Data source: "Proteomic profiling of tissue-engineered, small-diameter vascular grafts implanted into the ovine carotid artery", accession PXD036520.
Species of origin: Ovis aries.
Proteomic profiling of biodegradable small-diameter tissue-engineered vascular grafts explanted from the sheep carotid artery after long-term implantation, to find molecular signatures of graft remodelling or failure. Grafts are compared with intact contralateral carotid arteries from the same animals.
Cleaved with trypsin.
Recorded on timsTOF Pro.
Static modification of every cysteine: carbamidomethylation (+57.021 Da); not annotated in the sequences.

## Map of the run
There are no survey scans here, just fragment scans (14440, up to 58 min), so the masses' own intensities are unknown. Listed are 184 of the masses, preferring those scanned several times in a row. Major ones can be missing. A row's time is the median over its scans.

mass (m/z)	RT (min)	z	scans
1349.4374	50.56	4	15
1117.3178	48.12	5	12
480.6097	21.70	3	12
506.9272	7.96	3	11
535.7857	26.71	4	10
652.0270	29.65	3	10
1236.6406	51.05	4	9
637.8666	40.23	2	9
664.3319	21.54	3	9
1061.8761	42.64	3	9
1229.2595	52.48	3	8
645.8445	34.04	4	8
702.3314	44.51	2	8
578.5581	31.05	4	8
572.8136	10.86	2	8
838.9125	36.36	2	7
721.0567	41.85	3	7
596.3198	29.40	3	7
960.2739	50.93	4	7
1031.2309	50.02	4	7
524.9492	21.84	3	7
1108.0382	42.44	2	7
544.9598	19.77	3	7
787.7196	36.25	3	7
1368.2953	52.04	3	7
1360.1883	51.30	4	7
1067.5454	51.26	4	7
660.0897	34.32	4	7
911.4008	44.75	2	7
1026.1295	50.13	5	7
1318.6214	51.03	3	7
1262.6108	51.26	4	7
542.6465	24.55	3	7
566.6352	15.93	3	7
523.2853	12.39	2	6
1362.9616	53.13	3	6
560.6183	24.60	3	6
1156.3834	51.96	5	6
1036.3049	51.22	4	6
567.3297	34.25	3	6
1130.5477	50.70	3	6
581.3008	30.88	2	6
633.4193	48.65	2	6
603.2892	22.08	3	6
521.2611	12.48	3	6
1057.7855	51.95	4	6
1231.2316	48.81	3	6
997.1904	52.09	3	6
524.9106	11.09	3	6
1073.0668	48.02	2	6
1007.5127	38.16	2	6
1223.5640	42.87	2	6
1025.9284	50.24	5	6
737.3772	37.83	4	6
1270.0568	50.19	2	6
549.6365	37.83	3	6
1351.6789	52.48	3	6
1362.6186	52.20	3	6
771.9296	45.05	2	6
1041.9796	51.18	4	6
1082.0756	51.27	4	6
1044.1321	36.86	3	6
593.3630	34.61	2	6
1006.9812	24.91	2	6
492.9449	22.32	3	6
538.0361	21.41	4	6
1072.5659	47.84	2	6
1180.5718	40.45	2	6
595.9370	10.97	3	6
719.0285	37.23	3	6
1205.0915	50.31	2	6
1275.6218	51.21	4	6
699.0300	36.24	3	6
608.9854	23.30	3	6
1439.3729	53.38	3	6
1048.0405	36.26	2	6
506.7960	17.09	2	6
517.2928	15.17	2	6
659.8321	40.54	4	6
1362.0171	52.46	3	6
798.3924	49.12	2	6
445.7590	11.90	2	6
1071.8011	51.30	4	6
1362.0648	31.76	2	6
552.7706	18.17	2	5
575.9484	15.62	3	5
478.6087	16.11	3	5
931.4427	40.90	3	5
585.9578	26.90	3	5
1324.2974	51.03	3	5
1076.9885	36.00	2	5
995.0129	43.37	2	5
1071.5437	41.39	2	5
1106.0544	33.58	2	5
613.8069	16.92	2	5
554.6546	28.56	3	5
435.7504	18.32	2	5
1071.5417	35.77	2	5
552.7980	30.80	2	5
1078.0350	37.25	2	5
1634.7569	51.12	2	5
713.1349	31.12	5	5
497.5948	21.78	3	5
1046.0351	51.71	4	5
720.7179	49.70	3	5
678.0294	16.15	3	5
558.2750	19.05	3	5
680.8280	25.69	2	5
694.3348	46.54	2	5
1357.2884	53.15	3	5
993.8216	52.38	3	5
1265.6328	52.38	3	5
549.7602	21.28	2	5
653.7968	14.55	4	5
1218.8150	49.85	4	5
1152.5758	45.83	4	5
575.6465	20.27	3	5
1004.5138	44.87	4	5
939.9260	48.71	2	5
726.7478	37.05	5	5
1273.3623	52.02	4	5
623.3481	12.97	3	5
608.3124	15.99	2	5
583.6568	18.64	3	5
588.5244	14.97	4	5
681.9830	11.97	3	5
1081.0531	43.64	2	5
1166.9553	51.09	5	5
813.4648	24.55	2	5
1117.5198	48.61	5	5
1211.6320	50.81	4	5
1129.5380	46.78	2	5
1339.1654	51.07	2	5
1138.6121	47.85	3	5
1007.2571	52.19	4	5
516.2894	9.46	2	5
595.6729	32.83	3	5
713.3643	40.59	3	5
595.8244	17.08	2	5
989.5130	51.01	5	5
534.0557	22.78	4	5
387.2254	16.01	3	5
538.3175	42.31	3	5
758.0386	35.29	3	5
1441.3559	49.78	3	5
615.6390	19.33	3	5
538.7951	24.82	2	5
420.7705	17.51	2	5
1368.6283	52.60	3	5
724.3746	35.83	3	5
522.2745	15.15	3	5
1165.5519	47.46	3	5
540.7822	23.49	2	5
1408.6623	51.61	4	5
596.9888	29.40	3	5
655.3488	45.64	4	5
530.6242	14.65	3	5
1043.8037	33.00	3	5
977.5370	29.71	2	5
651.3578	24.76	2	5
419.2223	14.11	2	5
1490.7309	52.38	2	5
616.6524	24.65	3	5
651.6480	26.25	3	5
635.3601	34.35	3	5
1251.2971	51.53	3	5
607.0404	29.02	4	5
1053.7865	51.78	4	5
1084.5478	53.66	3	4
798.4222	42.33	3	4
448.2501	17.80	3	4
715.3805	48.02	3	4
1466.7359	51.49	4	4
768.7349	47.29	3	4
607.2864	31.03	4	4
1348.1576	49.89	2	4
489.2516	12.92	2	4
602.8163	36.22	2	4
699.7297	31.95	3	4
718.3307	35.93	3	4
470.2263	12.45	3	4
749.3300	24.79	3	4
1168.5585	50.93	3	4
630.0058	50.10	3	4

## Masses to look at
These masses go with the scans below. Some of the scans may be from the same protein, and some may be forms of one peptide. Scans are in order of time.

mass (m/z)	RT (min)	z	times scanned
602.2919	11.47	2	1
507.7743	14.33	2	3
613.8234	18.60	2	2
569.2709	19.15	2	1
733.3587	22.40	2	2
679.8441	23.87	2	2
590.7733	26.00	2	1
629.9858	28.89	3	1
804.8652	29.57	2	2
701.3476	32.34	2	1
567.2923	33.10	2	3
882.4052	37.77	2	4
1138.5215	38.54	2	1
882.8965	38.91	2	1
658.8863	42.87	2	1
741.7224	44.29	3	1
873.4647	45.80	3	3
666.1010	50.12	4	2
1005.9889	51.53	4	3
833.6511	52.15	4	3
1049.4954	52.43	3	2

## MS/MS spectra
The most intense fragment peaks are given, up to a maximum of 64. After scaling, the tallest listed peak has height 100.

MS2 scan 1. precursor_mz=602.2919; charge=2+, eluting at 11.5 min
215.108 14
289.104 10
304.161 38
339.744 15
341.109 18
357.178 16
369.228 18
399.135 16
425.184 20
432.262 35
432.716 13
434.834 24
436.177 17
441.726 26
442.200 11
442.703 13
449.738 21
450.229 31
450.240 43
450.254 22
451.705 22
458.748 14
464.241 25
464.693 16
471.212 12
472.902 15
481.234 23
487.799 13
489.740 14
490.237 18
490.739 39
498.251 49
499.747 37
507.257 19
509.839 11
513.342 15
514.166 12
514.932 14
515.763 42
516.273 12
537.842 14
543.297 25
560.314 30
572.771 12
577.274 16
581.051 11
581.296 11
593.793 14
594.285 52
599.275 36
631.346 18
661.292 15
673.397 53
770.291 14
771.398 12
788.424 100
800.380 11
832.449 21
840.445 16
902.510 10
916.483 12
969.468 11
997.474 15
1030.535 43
ID: [Acetyl]-MNQDLQKER (confidence 0.99)
Matched peaks: y6 788.42, y5 673.40, y8 1030.54, y8^2 515.76, y2 304.16, y7-17^2 450.23, y4 560.31, y7-18^2 449.74, y8-17^2 507.26, b3-17 399.14, int. QDL 357.18, y7^2 458.75, y7 916.48, b4-17 514.17, y6-17 771.40, b7-17^2 442.20

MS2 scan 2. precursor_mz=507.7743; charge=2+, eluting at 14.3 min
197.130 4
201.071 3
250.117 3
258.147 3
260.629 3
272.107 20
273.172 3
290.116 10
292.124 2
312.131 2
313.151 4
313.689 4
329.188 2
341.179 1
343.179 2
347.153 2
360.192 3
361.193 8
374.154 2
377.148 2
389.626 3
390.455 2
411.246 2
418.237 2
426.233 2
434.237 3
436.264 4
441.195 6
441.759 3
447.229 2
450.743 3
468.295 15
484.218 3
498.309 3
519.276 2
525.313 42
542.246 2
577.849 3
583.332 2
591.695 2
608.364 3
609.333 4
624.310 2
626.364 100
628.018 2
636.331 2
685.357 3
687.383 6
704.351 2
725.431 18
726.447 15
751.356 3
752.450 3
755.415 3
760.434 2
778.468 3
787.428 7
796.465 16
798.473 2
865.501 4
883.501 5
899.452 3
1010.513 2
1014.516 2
ID: MSAVTGPVPR (confidence 0.99)
Matched peaks: y6 626.36, y5 525.31, b3-18 272.11, y7 725.43, y8 796.47, y4 468.30, b3 290.12, y9 883.50, y6-17 609.33, y6^2 313.69, int. PV 197.13, y9-18 865.50, b2-18 201.07, y8-18 778.47, int. SAV 258.15

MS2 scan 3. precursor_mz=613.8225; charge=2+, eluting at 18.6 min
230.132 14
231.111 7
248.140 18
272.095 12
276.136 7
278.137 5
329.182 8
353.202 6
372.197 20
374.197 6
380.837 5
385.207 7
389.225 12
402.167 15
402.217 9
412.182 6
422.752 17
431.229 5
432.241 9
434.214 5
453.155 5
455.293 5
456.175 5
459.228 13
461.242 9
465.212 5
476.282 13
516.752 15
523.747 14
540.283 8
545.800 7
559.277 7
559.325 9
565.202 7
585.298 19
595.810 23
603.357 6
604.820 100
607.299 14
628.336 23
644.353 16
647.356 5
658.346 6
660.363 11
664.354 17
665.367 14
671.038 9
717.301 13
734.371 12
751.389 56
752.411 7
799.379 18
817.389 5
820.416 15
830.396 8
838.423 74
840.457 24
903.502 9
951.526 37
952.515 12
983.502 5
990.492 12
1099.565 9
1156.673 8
ID: QFLSSSTTISR (confidence 0.99)
Matched peaks: p-18^2 604.82, y8 838.42, y7 751.39, y9 951.53, b3-17 372.20, a2 248.14, y6 664.35, y8-18 820.42, y4 476.28, b4-17 459.23, b3 389.23, y7-17 734.37, y5-18 559.33, b2 276.14

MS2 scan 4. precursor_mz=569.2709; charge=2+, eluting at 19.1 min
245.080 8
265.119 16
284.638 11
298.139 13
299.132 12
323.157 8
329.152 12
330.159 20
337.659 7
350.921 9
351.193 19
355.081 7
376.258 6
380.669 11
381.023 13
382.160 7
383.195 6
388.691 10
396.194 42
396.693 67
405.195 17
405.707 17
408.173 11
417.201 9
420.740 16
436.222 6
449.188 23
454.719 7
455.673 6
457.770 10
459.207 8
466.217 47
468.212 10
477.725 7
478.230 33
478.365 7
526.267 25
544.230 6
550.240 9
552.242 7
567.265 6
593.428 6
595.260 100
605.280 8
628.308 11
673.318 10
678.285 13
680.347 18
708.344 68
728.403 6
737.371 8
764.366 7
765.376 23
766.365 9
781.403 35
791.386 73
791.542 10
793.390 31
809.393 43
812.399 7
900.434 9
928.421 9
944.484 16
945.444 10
ID: GRHDELTYF (confidence 0.98)
Matched peaks: b5 595.26, b7-18 791.39, b6 708.34, b7-17^2 396.69, b4 466.22, b7 809.39, b7-18^2 396.19, a7 781.40, b4-17 449.19, b3 351.19, a6 680.35, b7^2 405.20, int. TY 265.12, b5^2 298.14, y2 329.15, int. DELT 459.21, int. DE 245.08, b8-18^2 477.73, a5 567.27

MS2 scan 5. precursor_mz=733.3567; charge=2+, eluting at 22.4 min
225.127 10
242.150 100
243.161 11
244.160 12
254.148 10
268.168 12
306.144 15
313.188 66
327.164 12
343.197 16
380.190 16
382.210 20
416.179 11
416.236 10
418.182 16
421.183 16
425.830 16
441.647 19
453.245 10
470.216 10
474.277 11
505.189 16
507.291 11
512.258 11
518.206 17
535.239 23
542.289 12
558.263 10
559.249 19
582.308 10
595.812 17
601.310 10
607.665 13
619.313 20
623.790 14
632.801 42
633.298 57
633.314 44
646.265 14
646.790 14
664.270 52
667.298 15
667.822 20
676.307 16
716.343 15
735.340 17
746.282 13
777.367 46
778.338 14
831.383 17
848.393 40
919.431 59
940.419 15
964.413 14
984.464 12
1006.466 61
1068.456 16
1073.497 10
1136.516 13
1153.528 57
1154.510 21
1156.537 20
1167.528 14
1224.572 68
ID: LQAFSAAIENCNK (confidence 0.99)
Matched peaks: b2 242.15, y11 1224.57, b3 313.19, y9 1006.47, y8 919.43, y10 1153.53, y5 664.27, y6 777.37, y7 848.39, y4-17 518.21, y3 421.18, int. SAAI 343.20, int. AFS 306.14, y5-18 646.27, y10-17 1136.52, b2-17 225.13

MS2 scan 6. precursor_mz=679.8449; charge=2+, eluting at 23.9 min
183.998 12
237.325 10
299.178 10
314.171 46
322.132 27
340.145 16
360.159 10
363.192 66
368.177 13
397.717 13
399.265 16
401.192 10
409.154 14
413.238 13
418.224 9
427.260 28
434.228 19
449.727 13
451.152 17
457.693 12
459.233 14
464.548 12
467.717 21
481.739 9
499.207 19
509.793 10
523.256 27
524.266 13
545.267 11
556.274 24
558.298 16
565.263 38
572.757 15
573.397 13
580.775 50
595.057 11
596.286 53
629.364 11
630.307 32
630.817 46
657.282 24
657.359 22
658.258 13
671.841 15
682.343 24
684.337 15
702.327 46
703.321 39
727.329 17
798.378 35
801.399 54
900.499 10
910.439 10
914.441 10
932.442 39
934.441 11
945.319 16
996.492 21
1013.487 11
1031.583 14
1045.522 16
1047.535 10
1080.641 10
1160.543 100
ID: VVDLMVHMASKE (confidence 0.99)
Matched peaks: y10 1160.54, y3 363.19, y7 801.40, y10^2 580.78, b3 314.17, y6 702.33, y8 932.44, y5 565.26, y11^2 630.31, b4 427.26, y9^2 523.26, b6 657.36, b9 996.49, y4 434.23, a4 399.27, y9 1045.52, int. HMA 340.15, b5 558.30, b7^2 397.72, int. MVH 368.18, int. DLM 360.16

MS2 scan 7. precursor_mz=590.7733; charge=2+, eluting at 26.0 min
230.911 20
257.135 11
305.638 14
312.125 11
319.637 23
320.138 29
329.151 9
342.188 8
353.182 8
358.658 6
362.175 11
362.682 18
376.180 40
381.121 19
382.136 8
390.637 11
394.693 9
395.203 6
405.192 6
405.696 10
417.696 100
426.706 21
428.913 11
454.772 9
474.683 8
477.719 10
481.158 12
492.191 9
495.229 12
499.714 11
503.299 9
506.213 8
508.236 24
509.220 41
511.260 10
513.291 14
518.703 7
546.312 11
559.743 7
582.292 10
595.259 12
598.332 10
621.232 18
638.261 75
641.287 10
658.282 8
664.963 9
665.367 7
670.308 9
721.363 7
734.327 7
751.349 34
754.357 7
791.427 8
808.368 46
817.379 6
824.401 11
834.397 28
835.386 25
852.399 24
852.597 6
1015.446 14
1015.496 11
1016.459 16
Relative to scan 4, the neutral mass is about 43.00 Da heavier. Shared peaks include that scan's y2. Shifted by that mass, divided by the ion's charge: that scan's b4 to 509.22, b5 to 638.26, b5^2 to 319.64, b6 to 751.35, b7 to 852.40.
ID: [Carbamyl]-GRHDELTYF (confidence 0.80)
Matched peaks: b7-18^2 417.70, b5 638.26, b4 509.22, b6^2 376.18, b6 751.35, b7-18 834.40, b7 852.40, b8^2 508.24, b5^2 319.64, b7^2 426.71, b5-17 621.23, b8 1015.45, b8-17^2 499.71, b2 257.14, a7 824.40, b4-17 492.19, y2 329.15, int. HDE 382.14, b6-17 734.33

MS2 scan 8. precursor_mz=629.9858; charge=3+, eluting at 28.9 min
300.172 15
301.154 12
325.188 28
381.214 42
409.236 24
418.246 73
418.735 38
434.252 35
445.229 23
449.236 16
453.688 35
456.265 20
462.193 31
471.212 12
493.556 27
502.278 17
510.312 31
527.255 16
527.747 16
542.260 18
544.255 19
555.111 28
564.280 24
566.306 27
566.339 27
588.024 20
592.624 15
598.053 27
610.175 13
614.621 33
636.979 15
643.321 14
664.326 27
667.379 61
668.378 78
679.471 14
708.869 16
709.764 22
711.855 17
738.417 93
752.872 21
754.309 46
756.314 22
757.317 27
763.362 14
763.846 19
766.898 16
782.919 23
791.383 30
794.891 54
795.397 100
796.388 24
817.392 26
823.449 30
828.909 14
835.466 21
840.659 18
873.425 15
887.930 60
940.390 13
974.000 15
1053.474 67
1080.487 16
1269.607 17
ID: LWGDRYFDPATGKFSK (confidence 0.99)
Matched peaks: y14^2 isotope 795.40, y7 738.42, b8 1053.47, y6 667.38, y15^2 887.93, y14^2 794.89, y3 381.21, b6 791.38, y6-18^2 325.19, y8-18^2 409.24, y8 835.47, y12^2 708.87, b2 300.17

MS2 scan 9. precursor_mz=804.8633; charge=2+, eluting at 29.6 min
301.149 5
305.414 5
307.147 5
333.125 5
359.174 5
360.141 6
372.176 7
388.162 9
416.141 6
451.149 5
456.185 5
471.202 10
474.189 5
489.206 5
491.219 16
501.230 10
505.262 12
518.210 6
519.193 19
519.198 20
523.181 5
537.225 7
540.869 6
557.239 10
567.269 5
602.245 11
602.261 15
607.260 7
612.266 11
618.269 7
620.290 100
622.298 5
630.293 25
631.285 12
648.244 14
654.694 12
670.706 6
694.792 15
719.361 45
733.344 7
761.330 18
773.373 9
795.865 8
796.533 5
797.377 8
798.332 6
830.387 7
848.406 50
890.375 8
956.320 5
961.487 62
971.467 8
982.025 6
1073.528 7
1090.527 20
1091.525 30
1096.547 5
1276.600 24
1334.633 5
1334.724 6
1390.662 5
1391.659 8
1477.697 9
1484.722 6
ID: no peptide assigned

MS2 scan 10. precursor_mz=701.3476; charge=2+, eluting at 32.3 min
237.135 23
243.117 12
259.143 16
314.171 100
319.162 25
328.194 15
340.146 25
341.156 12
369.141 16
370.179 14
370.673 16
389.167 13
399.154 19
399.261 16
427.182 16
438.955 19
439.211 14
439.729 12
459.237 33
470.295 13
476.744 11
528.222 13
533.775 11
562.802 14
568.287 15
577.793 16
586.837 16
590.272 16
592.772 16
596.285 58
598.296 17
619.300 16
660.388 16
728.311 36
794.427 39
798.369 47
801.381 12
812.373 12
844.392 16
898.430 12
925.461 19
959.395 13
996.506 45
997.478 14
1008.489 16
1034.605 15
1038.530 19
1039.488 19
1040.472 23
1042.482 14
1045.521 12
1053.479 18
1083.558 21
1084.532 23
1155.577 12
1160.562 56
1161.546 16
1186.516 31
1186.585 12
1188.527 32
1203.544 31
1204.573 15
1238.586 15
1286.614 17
Against scan 6, the neutral mass is about 43.01 Da heavier. The peaks in common include scan 6's b3 and b9. Moved by the same mass: that scan's y7 to 844.39, y10 to 1203.54.
ID: VVDLMVHMASK[Carbamyl]E (confidence 0.90)
Matched peaks: b3 314.17, b9 996.51, b7 794.43, y6-17 728.31, y10-17 1186.52, y10 1203.54, y2 319.16, int. HMA 340.15, b8 925.46, b11-17^2 619.30, y7 844.39, int. VHMA 439.21, y3-17 389.17

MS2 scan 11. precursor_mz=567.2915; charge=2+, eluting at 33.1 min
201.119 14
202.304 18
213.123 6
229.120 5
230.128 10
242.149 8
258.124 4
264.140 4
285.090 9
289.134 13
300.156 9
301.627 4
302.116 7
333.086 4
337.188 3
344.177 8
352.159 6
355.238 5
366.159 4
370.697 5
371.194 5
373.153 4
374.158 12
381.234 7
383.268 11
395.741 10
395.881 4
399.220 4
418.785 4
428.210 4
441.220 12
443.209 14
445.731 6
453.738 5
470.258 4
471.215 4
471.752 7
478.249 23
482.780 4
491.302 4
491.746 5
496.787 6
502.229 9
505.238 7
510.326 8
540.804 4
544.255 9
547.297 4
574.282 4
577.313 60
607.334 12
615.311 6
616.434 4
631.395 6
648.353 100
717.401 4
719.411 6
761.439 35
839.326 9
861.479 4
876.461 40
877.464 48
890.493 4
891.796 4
ID: AWDIAVATMR (confidence 0.99)
Matched peaks: y6 648.35, y5 577.31, y8 876.46, y7 761.44, y4 478.25, y2-17 289.13, a2 230.13, int. DIA 300.16, int. AVA 242.15, int. WD 302.12, int. DI 229.12, int. IAVA 355.24, b2 258.12, b3 373.15

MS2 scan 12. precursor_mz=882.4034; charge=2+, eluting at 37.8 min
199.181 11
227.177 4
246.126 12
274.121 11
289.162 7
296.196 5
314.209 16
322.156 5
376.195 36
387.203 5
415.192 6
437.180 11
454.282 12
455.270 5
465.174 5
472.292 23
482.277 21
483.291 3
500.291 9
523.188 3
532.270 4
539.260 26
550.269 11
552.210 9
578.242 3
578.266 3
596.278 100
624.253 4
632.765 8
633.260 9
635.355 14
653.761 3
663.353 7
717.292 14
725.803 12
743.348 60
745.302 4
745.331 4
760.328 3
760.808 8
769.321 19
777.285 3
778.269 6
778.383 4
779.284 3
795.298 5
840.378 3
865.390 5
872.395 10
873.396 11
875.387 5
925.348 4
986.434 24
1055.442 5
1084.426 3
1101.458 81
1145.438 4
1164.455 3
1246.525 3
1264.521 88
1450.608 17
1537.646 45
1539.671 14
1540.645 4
ID: LISWYDNEFGYSNR (confidence 0.99)
Matched peaks: y5 596.28, y10 1264.52, y9 1101.46, y6 743.35, y12 1537.65, y3 376.20, y4 539.26, y8 986.43, a4 472.29, b4-18 482.28, y12^2 769.32, y11 1450.61, b3 314.21, a5 635.36, y11-17^2 717.29, int. SW-28 246.13, y11^2 725.80, p-18^2 873.40, int. SWY 437.18, a2 199.18, int. SW 274.12, int. ISWY 550.27, y7 872.40, int. SWYD 552.21, b4 500.29, y10^2 632.77, y12-17^2 760.81, y2 289.16, b5 663.35, b7-17 875.39, int. ISW 387.20, b3-18 296.20, b2 227.18, y10-17^2 624.25, b6 778.38, y9-17 1084.43, y10-18 1246.53, y12-18^2 760.33, y5-18 578.27

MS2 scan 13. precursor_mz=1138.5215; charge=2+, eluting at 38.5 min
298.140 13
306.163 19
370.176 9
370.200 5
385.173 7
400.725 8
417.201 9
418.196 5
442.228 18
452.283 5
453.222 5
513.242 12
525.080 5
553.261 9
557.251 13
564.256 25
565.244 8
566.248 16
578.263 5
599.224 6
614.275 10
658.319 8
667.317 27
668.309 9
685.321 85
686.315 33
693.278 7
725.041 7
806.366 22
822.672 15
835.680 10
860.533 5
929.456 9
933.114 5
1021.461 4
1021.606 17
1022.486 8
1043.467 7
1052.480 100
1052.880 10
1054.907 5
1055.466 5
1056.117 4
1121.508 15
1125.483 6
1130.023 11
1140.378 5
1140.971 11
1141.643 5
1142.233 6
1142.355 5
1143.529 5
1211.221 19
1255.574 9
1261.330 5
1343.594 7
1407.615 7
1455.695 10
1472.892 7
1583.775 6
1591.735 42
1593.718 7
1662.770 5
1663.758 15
ID: TAPEASGAPSSDAISQLEEEMR (confidence 0.90)
Matched peaks: y20^2 1052.48, b8 685.32, y14 1591.74, b8-18 667.32, y6 806.37, y2 306.16, b6 557.25, int. APE 298.14, p-17^2 1130.02, b7 614.28, b14 1255.57, int. PEAS 385.17, y5 693.28, y20-18^2 1043.47, y12 1407.62, b17 1583.78, y15 1662.77, y8 1021.46

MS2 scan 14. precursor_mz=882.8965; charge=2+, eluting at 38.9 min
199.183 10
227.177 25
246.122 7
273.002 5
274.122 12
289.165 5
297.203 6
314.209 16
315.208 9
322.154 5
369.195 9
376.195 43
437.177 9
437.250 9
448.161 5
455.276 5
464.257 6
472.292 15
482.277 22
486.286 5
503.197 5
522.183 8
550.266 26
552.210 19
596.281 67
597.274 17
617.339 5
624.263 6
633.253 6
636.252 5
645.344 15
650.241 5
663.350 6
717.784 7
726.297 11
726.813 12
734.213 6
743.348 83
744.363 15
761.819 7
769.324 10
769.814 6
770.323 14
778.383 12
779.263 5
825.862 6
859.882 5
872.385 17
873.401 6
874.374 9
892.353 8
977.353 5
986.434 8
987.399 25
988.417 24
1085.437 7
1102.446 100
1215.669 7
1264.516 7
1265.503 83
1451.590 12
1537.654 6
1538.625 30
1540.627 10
Compared with scan 12, the neutral mass is about 0.99 Da heavier. Recurring here: that scan's b3, b5, b6, y2, y3, y5, y6 and y7. Shifted by that mass, divided by the ion's charge: scan 12's y9 to 1102.45, y10 to 1265.50, y10^2 to 633.25, y11 to 1451.59, y11^2 to 726.30.
ID: LISWYDN[Deamidated]EFGYSNR (confidence 0.75)
Matched peaks: y9 1102.45, y10 1265.50, y6 743.35, y5 596.28, y3 376.20, y12 1538.63, int. ISWY 550.27, b2 227.18, b4-18 482.28, int. SWYD 552.21, y7 872.39, b3 314.21, b5-18 645.34, b6 778.38, y11 1451.59, int. SW 274.12, y11^2 726.30, a2 199.18, p-17^2 874.37, y11-17^2 717.78, y9-17 1085.44, int. SW-28 246.12, b5 663.35, y12^2 769.81, y10^2 633.25, y10-18^2 624.26, y2 289.17

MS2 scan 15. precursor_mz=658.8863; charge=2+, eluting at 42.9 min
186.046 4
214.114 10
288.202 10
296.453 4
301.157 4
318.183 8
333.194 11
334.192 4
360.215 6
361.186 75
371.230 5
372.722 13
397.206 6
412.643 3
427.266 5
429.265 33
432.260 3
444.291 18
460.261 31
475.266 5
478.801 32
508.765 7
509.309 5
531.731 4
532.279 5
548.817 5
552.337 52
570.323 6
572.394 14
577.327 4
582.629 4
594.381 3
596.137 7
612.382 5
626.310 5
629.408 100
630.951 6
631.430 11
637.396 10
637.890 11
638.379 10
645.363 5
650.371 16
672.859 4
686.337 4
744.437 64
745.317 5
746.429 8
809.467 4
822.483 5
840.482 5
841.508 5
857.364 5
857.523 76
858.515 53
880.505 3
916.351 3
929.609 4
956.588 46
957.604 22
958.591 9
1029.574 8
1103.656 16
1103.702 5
ID: [Carbamyl]-GLFVIDGKGVLR (confidence 0.85)
Matched peaks: y6 629.41, y8 857.52, b3 361.19, y7 744.44, y10^2 552.34, y9 956.59, y8^2 429.27, y9^2 478.80, b4 460.26, y4 444.29, p-17^2 650.37, y10 1103.66, y5 572.39, y7^2 372.72, a3 333.19, y2 288.20, b10 1029.57, y8-17 840.48, y4-17 427.27, y6-17 612.38, a4 432.26

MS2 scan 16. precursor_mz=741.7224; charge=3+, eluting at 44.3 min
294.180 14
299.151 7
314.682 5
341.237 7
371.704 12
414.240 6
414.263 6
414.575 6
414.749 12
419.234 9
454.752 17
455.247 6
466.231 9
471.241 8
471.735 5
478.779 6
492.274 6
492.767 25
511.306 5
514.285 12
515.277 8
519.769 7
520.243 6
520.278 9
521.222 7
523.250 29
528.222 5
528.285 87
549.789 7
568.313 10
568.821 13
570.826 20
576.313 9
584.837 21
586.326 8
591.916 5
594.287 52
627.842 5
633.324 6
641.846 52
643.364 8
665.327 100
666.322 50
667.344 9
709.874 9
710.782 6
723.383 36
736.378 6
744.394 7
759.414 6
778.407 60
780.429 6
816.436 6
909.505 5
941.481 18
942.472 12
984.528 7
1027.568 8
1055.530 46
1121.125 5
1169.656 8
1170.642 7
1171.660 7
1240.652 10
ID: FPNRLNLEAINYLAAGGDFK (confidence 0.99)
Matched peaks: y7 665.33, b9^2 528.29, y8 778.41, y6 594.29, b11^2 641.85, y10 1055.53, b12^2 723.38, y5 523.25, b8^2 492.77, b10^2 584.84, y9 941.48, y2 294.18, b6^2 371.70, b7-18^2 419.23, y4 466.23, b10-17^2 576.31, b4 515.28, y9^2 471.24, b8 984.53, b9-17^2 519.77, b11-17^2 633.32, b5^2 314.68

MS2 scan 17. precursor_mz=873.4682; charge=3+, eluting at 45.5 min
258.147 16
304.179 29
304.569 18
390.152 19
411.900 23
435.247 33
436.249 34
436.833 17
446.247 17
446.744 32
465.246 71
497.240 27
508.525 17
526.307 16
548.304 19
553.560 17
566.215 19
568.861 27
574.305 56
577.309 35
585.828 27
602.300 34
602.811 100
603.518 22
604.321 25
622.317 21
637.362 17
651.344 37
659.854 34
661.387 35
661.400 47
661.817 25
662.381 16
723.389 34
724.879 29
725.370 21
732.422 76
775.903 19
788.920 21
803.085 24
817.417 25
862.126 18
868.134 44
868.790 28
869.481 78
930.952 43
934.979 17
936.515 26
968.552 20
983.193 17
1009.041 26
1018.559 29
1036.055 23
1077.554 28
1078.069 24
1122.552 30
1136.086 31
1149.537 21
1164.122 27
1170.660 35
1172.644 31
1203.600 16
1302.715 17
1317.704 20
ID: VIHDHFGIVEGLMTTVHAITATQK (confidence 0.99)
Matched peaks: b11^2 602.81, y8 869.48, y7 732.42, b4 465.25, b10^2 574.31, y12^2 651.34, y6 661.39, y11-17^2 577.31, y11 1170.66, b5 602.30, y8^2 435.25, b13^2 724.88, b9 1018.56, y20^2 1077.55, y11^2 585.83, y19^2 1009.04, b19^2 1036.06, y9 968.55, b12 1317.70, int. HDH 390.15, y5 548.30, b17-18^2 934.98, y2-17 258.15, y10-18^2 526.31, y22^2 1203.60

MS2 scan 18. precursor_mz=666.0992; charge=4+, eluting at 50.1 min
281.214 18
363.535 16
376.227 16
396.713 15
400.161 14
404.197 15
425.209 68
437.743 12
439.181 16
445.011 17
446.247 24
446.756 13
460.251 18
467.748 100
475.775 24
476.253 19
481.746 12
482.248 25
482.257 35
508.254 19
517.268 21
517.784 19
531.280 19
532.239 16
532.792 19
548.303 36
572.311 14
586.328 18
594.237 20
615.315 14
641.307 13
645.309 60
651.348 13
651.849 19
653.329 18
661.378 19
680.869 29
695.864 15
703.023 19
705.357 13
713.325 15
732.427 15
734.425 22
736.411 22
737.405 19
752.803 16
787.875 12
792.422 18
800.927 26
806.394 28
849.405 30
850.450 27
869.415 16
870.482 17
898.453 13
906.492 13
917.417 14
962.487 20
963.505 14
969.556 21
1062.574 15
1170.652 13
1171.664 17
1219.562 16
ID: [Carbamyl]-VIHDHFGIVEGLMTTVHAITATQK (confidence 0.40)
Matched peaks: b7^2 425.21, b5 645.31, y5 548.30, b7 849.41, y16^2 850.45, y15^2 800.93, y9-18^2 475.78, y14^2 736.41, b8 962.49, b9^2 531.28, y12^2 isotope 651.85, b4 508.25, y6 661.38, y15-17^2 792.42, y11 isotope 1171.66, y7 732.43, int. DHF 400.16, b11-18^2 615.32, b19^3 705.36, y11 1170.65, y12^2 651.35, b8^2 481.75

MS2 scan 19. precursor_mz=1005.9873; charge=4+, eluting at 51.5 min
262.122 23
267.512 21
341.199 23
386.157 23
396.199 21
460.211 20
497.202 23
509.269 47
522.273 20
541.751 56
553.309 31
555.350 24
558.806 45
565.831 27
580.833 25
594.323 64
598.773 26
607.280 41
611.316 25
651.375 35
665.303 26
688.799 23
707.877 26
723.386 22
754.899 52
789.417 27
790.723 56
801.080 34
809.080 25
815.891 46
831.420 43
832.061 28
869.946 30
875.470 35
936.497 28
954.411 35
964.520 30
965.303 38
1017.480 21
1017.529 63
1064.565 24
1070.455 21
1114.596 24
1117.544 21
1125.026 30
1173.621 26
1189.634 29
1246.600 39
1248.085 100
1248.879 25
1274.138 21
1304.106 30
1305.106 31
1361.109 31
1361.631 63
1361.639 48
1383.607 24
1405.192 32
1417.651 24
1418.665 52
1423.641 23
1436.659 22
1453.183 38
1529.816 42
ID: AAFNTGKVDIVAINDPFIDLHYMVYMFQYDSTHGK (confidence 0.90)
Matched peaks: b12^2 594.32, b10 1017.53, y9^2 541.75, b10^2 509.27, b11^2 558.81, b15 1529.82, y10^2 607.28, y24^2 1453.18, y22^2 1361.11, y21^2 1304.11, b8 789.42, b14^2 707.88, y23^2 1417.65, y3 341.20, y11^2 688.80, int. PFIDLH 723.39

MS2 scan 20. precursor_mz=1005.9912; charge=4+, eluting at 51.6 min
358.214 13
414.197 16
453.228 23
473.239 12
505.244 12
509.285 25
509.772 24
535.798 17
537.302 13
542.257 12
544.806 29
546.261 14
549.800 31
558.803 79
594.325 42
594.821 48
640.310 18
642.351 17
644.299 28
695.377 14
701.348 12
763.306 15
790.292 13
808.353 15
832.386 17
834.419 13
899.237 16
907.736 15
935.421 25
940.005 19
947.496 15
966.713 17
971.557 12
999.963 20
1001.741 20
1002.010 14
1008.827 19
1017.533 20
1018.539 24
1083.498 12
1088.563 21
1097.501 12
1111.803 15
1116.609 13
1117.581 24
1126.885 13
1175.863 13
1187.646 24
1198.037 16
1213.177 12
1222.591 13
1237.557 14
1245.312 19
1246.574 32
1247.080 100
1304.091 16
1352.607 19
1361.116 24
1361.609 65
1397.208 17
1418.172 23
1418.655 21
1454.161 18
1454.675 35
Same precursor as scan 19 and at about the same time. Shared peaks include that scan's b10, b11^2, b12^2, y21^2 and y22^2.
ID: AAFNTGKVDIVAINDPFIDLHYMVYMFQYDSTHGK (confidence 0.90)
Matched peaks: b11^2 558.80, y22^2 isotope 1361.61, b12^2 isotope 594.82, b12^2 594.33, y20^2 1246.57, b11-18^2 549.80, y6 644.30, y8 935.42, b21-18^2 1117.58, b12 1187.65, y22^2 1361.12, b10 isotope 1018.54, p-17^4 1001.74, b10 1017.53, y22-17^2 1352.61, b13-17^2 642.35, y21^2 1304.09, int. AIND 414.20, y19^2 1198.04, y22^3 907.74, y20-18^2 1237.56, int. PFI 358.21, b11 1116.61, b5 505.24, int. DPFI 473.24

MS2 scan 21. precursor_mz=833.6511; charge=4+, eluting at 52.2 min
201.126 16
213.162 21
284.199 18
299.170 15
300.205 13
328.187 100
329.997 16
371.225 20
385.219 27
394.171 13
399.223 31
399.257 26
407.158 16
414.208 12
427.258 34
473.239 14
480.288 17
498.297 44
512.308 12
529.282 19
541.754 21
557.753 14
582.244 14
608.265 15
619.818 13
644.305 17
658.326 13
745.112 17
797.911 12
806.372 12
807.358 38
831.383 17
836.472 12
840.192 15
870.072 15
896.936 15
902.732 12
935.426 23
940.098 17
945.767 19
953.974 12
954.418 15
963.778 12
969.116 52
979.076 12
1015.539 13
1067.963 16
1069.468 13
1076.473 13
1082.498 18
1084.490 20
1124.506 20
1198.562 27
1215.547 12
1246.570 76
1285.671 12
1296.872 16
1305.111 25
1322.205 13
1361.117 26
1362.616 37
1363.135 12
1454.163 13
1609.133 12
Compared with scan 19, this peptide measures about 689.34 Da lighter. Recurring here: that scan's y9^2 and y22^2. Moved by the same mass: scan 19's b10 to 328.19 (b3 here).
ID: VDIVAINDPFIDLHYMVYMFQYDSTHGK (confidence 0.90)
Matched peaks: b3 328.19, y20^2 1246.57, y24^3 969.12, b5 498.30, y7 807.36, b4 427.26, int. DIVA 399.22, y22^2 1361.12, y8 935.43, y9^2 541.75, int. IV 213.16, y18^2 1124.51, y5 529.28, int. IVA 284.20, y9 1082.50, y6 644.31, b5-18 480.29, y20^3 831.38, int. QYD 407.16, y17^2 1067.96, int. AIN 299.17, int. DPFI 473.24

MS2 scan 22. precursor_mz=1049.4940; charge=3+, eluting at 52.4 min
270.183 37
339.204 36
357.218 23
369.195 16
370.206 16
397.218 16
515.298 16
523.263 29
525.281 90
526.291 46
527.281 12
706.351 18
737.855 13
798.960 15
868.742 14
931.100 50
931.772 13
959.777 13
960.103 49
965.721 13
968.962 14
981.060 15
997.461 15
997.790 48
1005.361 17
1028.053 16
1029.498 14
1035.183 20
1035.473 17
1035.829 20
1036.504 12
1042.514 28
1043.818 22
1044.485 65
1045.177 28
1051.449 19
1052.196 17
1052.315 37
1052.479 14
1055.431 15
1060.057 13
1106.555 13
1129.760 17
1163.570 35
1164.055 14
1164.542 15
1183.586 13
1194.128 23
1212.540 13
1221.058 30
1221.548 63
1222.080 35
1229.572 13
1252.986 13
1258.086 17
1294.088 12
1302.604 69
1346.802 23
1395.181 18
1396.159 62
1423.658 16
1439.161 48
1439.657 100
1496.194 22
ID: [Carbamyl]-LISWYDNEFGYSNRVVDLMVHMASKE (confidence 0.40)
Matched peaks: y24^2 isotope 1439.66, b4-18 525.28, y22^2 1302.60, y24^2 1439.16, b2 270.18, b3-18 339.20, y20^2 1163.57, y21^2 1221.06, y9^2 523.26, b3 357.22, p-17^3 1043.82, b5 706.35, b19-18^2 1164.54, y24^3 959.78, y21-17^2 1212.54, y19^2 1106.56, y22-17^2 1294.09

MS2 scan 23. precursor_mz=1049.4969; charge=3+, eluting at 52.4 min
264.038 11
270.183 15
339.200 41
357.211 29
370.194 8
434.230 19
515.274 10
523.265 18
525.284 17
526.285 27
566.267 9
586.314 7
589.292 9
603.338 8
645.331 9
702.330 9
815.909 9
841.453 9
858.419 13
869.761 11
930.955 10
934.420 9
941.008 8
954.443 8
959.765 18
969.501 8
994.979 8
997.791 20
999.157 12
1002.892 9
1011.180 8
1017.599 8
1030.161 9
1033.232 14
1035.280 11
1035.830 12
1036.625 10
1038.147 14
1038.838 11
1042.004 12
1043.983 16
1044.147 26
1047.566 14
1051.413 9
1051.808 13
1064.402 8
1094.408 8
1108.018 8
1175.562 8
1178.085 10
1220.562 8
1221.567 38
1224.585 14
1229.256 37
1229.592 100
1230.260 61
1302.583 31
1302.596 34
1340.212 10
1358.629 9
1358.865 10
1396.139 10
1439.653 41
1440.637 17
ID: [Carbamyl]-LISWYDNEFGYSNRVVDLMVHMASKE (confidence 0.40)
Matched peaks: b3-18 339.20, y22^2 1302.60, b3 357.21, y4 434.23, y9^2 523.27, y24^3 959.77, b4-18 525.28, b2 270.18, y15^2 858.42, y18^2 1042.00, y16-18^2 930.96, y6 702.33, b18^2 1108.02

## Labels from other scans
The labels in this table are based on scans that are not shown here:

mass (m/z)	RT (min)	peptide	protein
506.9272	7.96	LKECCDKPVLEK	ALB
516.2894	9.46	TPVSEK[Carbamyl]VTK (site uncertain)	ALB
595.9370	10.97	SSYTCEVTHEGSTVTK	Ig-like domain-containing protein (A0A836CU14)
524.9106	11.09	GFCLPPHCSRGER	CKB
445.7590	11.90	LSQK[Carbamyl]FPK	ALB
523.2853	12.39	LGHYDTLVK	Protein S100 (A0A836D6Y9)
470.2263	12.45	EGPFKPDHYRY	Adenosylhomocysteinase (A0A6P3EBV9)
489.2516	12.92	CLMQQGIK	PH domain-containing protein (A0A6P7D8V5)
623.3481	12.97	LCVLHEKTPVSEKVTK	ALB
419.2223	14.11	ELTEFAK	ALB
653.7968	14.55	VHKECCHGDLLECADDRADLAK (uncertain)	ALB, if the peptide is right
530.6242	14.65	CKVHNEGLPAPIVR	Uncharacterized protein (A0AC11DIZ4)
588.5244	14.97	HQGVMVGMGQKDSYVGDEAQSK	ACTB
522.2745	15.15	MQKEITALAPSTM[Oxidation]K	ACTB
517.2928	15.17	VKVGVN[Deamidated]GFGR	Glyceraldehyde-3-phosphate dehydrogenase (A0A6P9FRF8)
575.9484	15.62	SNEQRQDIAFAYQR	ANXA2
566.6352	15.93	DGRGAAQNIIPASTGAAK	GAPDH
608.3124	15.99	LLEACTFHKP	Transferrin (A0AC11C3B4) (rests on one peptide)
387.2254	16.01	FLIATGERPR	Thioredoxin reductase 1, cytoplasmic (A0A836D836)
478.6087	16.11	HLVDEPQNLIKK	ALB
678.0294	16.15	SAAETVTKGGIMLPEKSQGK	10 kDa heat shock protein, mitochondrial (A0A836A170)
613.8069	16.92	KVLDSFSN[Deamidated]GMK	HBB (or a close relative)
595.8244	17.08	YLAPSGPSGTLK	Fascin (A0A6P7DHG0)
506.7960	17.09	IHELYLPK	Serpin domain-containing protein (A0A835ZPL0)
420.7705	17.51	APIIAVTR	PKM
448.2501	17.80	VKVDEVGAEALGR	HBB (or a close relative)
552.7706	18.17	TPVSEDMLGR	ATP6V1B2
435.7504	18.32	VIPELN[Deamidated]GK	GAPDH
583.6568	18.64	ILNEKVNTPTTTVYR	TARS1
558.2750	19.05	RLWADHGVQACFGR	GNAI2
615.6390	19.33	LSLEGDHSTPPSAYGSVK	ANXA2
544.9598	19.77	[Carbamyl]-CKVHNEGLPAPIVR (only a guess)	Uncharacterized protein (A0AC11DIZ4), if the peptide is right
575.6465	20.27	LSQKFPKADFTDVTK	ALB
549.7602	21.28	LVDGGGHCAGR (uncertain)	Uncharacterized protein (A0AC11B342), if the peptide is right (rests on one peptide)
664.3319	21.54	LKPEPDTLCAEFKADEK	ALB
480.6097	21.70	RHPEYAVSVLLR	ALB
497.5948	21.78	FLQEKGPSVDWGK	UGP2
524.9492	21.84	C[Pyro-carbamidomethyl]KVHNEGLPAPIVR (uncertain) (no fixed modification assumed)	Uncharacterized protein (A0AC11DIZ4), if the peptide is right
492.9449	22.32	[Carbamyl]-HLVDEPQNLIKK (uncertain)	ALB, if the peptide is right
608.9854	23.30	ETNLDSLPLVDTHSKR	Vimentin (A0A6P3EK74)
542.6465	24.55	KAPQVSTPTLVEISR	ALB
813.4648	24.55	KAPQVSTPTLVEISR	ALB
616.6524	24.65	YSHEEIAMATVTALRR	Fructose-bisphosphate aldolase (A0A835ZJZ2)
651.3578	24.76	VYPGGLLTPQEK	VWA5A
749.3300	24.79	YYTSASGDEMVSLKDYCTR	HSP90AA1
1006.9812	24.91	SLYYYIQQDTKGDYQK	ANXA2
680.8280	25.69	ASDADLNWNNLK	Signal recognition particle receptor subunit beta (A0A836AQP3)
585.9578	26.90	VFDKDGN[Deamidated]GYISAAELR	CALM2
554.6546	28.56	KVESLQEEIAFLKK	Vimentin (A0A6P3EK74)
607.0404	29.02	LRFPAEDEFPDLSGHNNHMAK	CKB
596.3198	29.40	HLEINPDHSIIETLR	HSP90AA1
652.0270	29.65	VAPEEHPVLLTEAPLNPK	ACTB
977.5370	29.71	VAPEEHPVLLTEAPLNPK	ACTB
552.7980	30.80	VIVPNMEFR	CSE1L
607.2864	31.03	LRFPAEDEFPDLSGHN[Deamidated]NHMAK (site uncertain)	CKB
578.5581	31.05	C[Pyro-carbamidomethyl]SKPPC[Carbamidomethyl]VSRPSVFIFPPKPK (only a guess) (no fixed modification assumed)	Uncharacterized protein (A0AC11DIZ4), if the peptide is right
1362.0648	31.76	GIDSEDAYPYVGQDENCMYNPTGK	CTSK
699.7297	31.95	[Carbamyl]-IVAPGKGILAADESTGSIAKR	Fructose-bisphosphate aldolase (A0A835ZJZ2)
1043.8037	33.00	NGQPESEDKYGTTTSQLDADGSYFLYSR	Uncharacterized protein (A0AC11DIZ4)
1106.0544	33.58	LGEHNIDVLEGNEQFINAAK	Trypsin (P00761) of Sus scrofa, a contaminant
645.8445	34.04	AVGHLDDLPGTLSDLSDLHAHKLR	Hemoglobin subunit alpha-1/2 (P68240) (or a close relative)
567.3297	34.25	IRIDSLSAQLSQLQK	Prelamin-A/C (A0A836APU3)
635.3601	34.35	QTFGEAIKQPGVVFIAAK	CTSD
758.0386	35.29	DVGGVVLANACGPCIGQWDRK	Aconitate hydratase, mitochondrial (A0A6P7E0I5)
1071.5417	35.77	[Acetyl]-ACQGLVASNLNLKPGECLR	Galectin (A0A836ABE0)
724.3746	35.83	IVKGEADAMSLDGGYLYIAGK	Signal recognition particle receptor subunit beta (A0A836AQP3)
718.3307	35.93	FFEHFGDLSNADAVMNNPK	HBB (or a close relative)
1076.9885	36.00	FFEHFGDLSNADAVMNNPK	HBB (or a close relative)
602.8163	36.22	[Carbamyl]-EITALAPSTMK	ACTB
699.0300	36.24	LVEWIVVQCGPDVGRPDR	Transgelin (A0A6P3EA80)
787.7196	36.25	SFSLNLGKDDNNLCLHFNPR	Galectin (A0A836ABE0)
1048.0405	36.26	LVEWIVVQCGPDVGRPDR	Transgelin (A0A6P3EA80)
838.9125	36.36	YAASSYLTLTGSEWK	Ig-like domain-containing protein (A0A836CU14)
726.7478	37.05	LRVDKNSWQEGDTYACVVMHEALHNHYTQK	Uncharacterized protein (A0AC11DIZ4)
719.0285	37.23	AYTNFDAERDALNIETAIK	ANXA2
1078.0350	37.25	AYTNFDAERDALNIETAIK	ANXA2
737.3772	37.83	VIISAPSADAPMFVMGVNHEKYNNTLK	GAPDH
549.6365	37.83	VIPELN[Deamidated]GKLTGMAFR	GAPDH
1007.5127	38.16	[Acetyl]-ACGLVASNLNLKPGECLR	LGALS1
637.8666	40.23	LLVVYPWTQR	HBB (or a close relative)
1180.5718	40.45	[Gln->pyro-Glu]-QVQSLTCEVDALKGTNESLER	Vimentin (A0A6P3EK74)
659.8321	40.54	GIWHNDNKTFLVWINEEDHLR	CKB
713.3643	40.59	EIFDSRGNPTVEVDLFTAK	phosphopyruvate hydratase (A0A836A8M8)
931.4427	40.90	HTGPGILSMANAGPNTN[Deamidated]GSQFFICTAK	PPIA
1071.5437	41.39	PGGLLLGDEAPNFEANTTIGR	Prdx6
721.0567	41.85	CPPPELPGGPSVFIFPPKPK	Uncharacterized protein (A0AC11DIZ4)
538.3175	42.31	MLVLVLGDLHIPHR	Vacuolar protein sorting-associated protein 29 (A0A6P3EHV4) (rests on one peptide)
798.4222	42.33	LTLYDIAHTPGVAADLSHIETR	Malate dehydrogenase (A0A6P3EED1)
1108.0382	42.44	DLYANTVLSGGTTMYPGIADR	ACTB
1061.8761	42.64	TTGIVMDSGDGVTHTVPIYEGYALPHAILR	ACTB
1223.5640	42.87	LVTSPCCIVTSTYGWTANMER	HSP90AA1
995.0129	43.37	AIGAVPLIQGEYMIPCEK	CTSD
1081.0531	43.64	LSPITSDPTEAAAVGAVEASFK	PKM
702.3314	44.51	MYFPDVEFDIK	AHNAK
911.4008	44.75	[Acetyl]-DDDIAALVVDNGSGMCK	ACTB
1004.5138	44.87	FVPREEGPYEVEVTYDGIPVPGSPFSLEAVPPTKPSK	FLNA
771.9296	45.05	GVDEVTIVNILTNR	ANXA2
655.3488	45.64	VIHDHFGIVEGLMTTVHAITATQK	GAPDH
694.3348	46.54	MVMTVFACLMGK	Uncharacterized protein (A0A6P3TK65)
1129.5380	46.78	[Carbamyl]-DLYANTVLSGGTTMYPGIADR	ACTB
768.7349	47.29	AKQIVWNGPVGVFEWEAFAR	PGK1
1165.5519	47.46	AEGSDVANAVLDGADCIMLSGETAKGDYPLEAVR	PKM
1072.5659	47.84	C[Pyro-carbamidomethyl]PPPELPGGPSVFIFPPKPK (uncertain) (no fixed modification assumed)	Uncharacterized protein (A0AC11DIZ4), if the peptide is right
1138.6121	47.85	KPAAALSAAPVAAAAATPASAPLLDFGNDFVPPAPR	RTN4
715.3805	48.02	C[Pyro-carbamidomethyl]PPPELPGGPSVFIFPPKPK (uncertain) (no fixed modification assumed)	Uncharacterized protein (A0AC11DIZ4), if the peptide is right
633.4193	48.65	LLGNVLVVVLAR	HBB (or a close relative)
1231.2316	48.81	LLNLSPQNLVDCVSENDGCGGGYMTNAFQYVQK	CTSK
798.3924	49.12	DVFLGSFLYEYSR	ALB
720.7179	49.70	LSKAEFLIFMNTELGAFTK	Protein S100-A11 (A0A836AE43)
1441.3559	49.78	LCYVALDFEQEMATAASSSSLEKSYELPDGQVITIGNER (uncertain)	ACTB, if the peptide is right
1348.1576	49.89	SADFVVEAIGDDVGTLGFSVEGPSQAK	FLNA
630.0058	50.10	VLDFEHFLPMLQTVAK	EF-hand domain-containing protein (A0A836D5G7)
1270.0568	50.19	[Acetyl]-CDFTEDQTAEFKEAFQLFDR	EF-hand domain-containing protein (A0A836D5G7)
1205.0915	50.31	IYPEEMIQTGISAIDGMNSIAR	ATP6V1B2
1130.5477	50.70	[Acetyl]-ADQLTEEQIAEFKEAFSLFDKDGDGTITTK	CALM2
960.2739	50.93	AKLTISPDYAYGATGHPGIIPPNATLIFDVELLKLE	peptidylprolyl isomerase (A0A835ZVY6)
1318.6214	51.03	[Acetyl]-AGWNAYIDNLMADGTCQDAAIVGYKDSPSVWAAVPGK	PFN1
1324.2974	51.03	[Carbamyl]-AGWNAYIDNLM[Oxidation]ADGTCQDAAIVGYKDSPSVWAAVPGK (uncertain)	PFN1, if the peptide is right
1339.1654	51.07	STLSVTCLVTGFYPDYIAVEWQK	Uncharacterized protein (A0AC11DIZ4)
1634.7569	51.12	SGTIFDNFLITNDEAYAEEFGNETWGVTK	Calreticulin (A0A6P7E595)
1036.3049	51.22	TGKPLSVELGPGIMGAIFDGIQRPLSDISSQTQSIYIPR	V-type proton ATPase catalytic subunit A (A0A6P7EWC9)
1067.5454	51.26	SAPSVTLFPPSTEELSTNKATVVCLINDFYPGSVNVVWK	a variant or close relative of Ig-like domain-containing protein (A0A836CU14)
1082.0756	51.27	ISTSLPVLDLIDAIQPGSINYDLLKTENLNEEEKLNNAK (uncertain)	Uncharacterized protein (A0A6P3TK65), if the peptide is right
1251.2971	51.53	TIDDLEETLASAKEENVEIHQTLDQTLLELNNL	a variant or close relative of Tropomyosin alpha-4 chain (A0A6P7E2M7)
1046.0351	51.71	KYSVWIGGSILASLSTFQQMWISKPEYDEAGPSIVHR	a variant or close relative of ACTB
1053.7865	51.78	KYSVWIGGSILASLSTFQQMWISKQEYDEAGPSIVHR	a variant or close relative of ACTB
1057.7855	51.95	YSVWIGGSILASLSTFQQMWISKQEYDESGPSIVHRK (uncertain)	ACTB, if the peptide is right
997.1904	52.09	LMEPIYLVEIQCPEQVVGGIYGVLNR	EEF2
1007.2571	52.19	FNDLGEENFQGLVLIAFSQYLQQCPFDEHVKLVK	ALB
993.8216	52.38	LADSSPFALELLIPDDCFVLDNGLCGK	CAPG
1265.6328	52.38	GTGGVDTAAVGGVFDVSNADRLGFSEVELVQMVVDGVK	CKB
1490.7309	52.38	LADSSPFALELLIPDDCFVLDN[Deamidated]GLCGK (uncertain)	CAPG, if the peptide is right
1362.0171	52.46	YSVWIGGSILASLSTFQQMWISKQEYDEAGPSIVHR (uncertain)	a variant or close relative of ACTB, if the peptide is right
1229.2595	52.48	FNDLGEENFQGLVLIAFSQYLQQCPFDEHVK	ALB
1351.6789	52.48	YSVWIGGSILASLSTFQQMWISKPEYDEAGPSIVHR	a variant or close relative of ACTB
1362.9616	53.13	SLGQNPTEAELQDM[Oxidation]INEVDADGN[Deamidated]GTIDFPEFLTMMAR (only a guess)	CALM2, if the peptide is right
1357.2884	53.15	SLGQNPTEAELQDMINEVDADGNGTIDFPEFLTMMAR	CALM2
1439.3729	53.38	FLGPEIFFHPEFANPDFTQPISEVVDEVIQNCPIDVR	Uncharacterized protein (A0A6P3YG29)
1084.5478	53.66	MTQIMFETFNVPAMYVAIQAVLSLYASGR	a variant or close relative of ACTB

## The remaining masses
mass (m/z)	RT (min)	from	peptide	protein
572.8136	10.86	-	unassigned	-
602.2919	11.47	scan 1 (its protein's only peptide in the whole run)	[Acetyl]-MNQDLQKER	Acyl-coenzyme A oxidase (A0A6P3YP71) (rests on one peptide)
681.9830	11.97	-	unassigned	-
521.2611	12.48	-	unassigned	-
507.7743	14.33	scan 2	MSAVTGPVPR	Fibrinogen alpha chain (A0A835ZZ97)
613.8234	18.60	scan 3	QFLSSSTTISR	Fibrinogen alpha chain (A0A835ZZ97)
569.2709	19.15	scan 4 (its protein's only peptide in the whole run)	GRHDELTYF	CSTB (rests on one peptide)
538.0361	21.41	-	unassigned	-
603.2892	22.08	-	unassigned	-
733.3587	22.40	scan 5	LQAFSAAIENCNK	FKBP4
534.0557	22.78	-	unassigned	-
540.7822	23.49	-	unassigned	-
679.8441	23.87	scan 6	VVDLMVHMASKE	GAPDH
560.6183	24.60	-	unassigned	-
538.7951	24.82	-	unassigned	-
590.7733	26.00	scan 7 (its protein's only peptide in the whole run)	[Carbamyl]-GRHDELTYF (uncertain)	CSTB, if the peptide is right (rests on one peptide)
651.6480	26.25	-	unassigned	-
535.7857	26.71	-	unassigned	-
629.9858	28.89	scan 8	LWGDRYFDPATGKFSK	EEF2
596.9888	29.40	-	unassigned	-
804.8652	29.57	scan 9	unassigned	-
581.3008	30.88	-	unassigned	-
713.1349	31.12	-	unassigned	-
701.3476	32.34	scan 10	VVDLMVHMASK[Carbamyl]E	GAPDH
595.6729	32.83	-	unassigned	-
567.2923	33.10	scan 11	AWDIAVATMR	FKBP4
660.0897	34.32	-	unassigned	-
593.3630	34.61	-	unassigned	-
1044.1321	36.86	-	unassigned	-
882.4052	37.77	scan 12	LISWYDNEFGYSNR	GAPDH
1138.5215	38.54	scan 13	TAPEASGAPSSDAISQLEEEMR	CORO1A
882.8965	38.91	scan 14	LISWYDN[Deamidated]EFGYSNR (uncertain)	GAPDH, if the peptide is right
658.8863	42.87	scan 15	[Carbamyl]-GLFVIDGKGVLR	PRDX2
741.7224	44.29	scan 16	FPNRLNLEAINYLAAGGDFK	Galectin (A0A836ABE0)
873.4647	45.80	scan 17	VIHDHFGIVEGLMTTVHAITATQK	GAPDH
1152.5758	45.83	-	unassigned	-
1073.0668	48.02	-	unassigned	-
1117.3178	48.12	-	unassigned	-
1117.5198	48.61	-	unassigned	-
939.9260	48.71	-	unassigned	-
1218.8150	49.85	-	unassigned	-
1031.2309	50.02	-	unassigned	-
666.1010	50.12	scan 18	[Carbamyl]-VIHDHFGIVEGLMTTVHAITATQK (only a guess)	GAPDH, if the peptide is right
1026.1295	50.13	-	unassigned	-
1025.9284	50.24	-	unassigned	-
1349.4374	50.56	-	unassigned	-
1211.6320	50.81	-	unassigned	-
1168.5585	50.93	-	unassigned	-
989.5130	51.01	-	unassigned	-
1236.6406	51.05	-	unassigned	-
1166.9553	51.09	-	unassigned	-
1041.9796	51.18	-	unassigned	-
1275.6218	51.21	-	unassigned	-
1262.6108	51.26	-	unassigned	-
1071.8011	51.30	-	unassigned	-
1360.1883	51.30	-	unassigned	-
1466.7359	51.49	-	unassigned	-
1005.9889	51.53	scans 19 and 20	AAFNTGKVDIVAINDPFIDLHYMVYMFQYDSTHGK	GAPDH
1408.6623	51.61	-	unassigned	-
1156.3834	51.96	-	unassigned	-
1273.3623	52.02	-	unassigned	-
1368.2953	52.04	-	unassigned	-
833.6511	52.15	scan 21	VDIVAINDPFIDLHYMVYMFQYDSTHGK	GAPDH
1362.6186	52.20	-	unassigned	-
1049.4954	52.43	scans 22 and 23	[Carbamyl]-LISWYDNEFGYSNRVVDLMVHMASKE (only a guess)	GAPDH, if the peptide is right
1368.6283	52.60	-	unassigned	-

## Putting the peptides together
- Scans 2 and 3: 2 peptides of Fibrinogen alpha chain (JEQ12_007053, A0A835ZZ97). These scans cover residues 255-264 and 590-600 of its 655 residues.
- Scans 5 and 11: 2 peptides of FKBP prolyl isomerase 4 (FKBP4, A0AC11BQM0). These scans cover residues 89-98 and 332-344 of its 474 residues.
- Scans 6, 10, 12, 17, 19, 20 and 21: 5 peptides of Glyceraldehyde-3-phosphate dehydrogenase (GAPDH, Q28554). These scans cover residues 8-42, 150-173 and 297-322 of its 322 residues. Scans 14, 18, 22 and 23 may belong here too.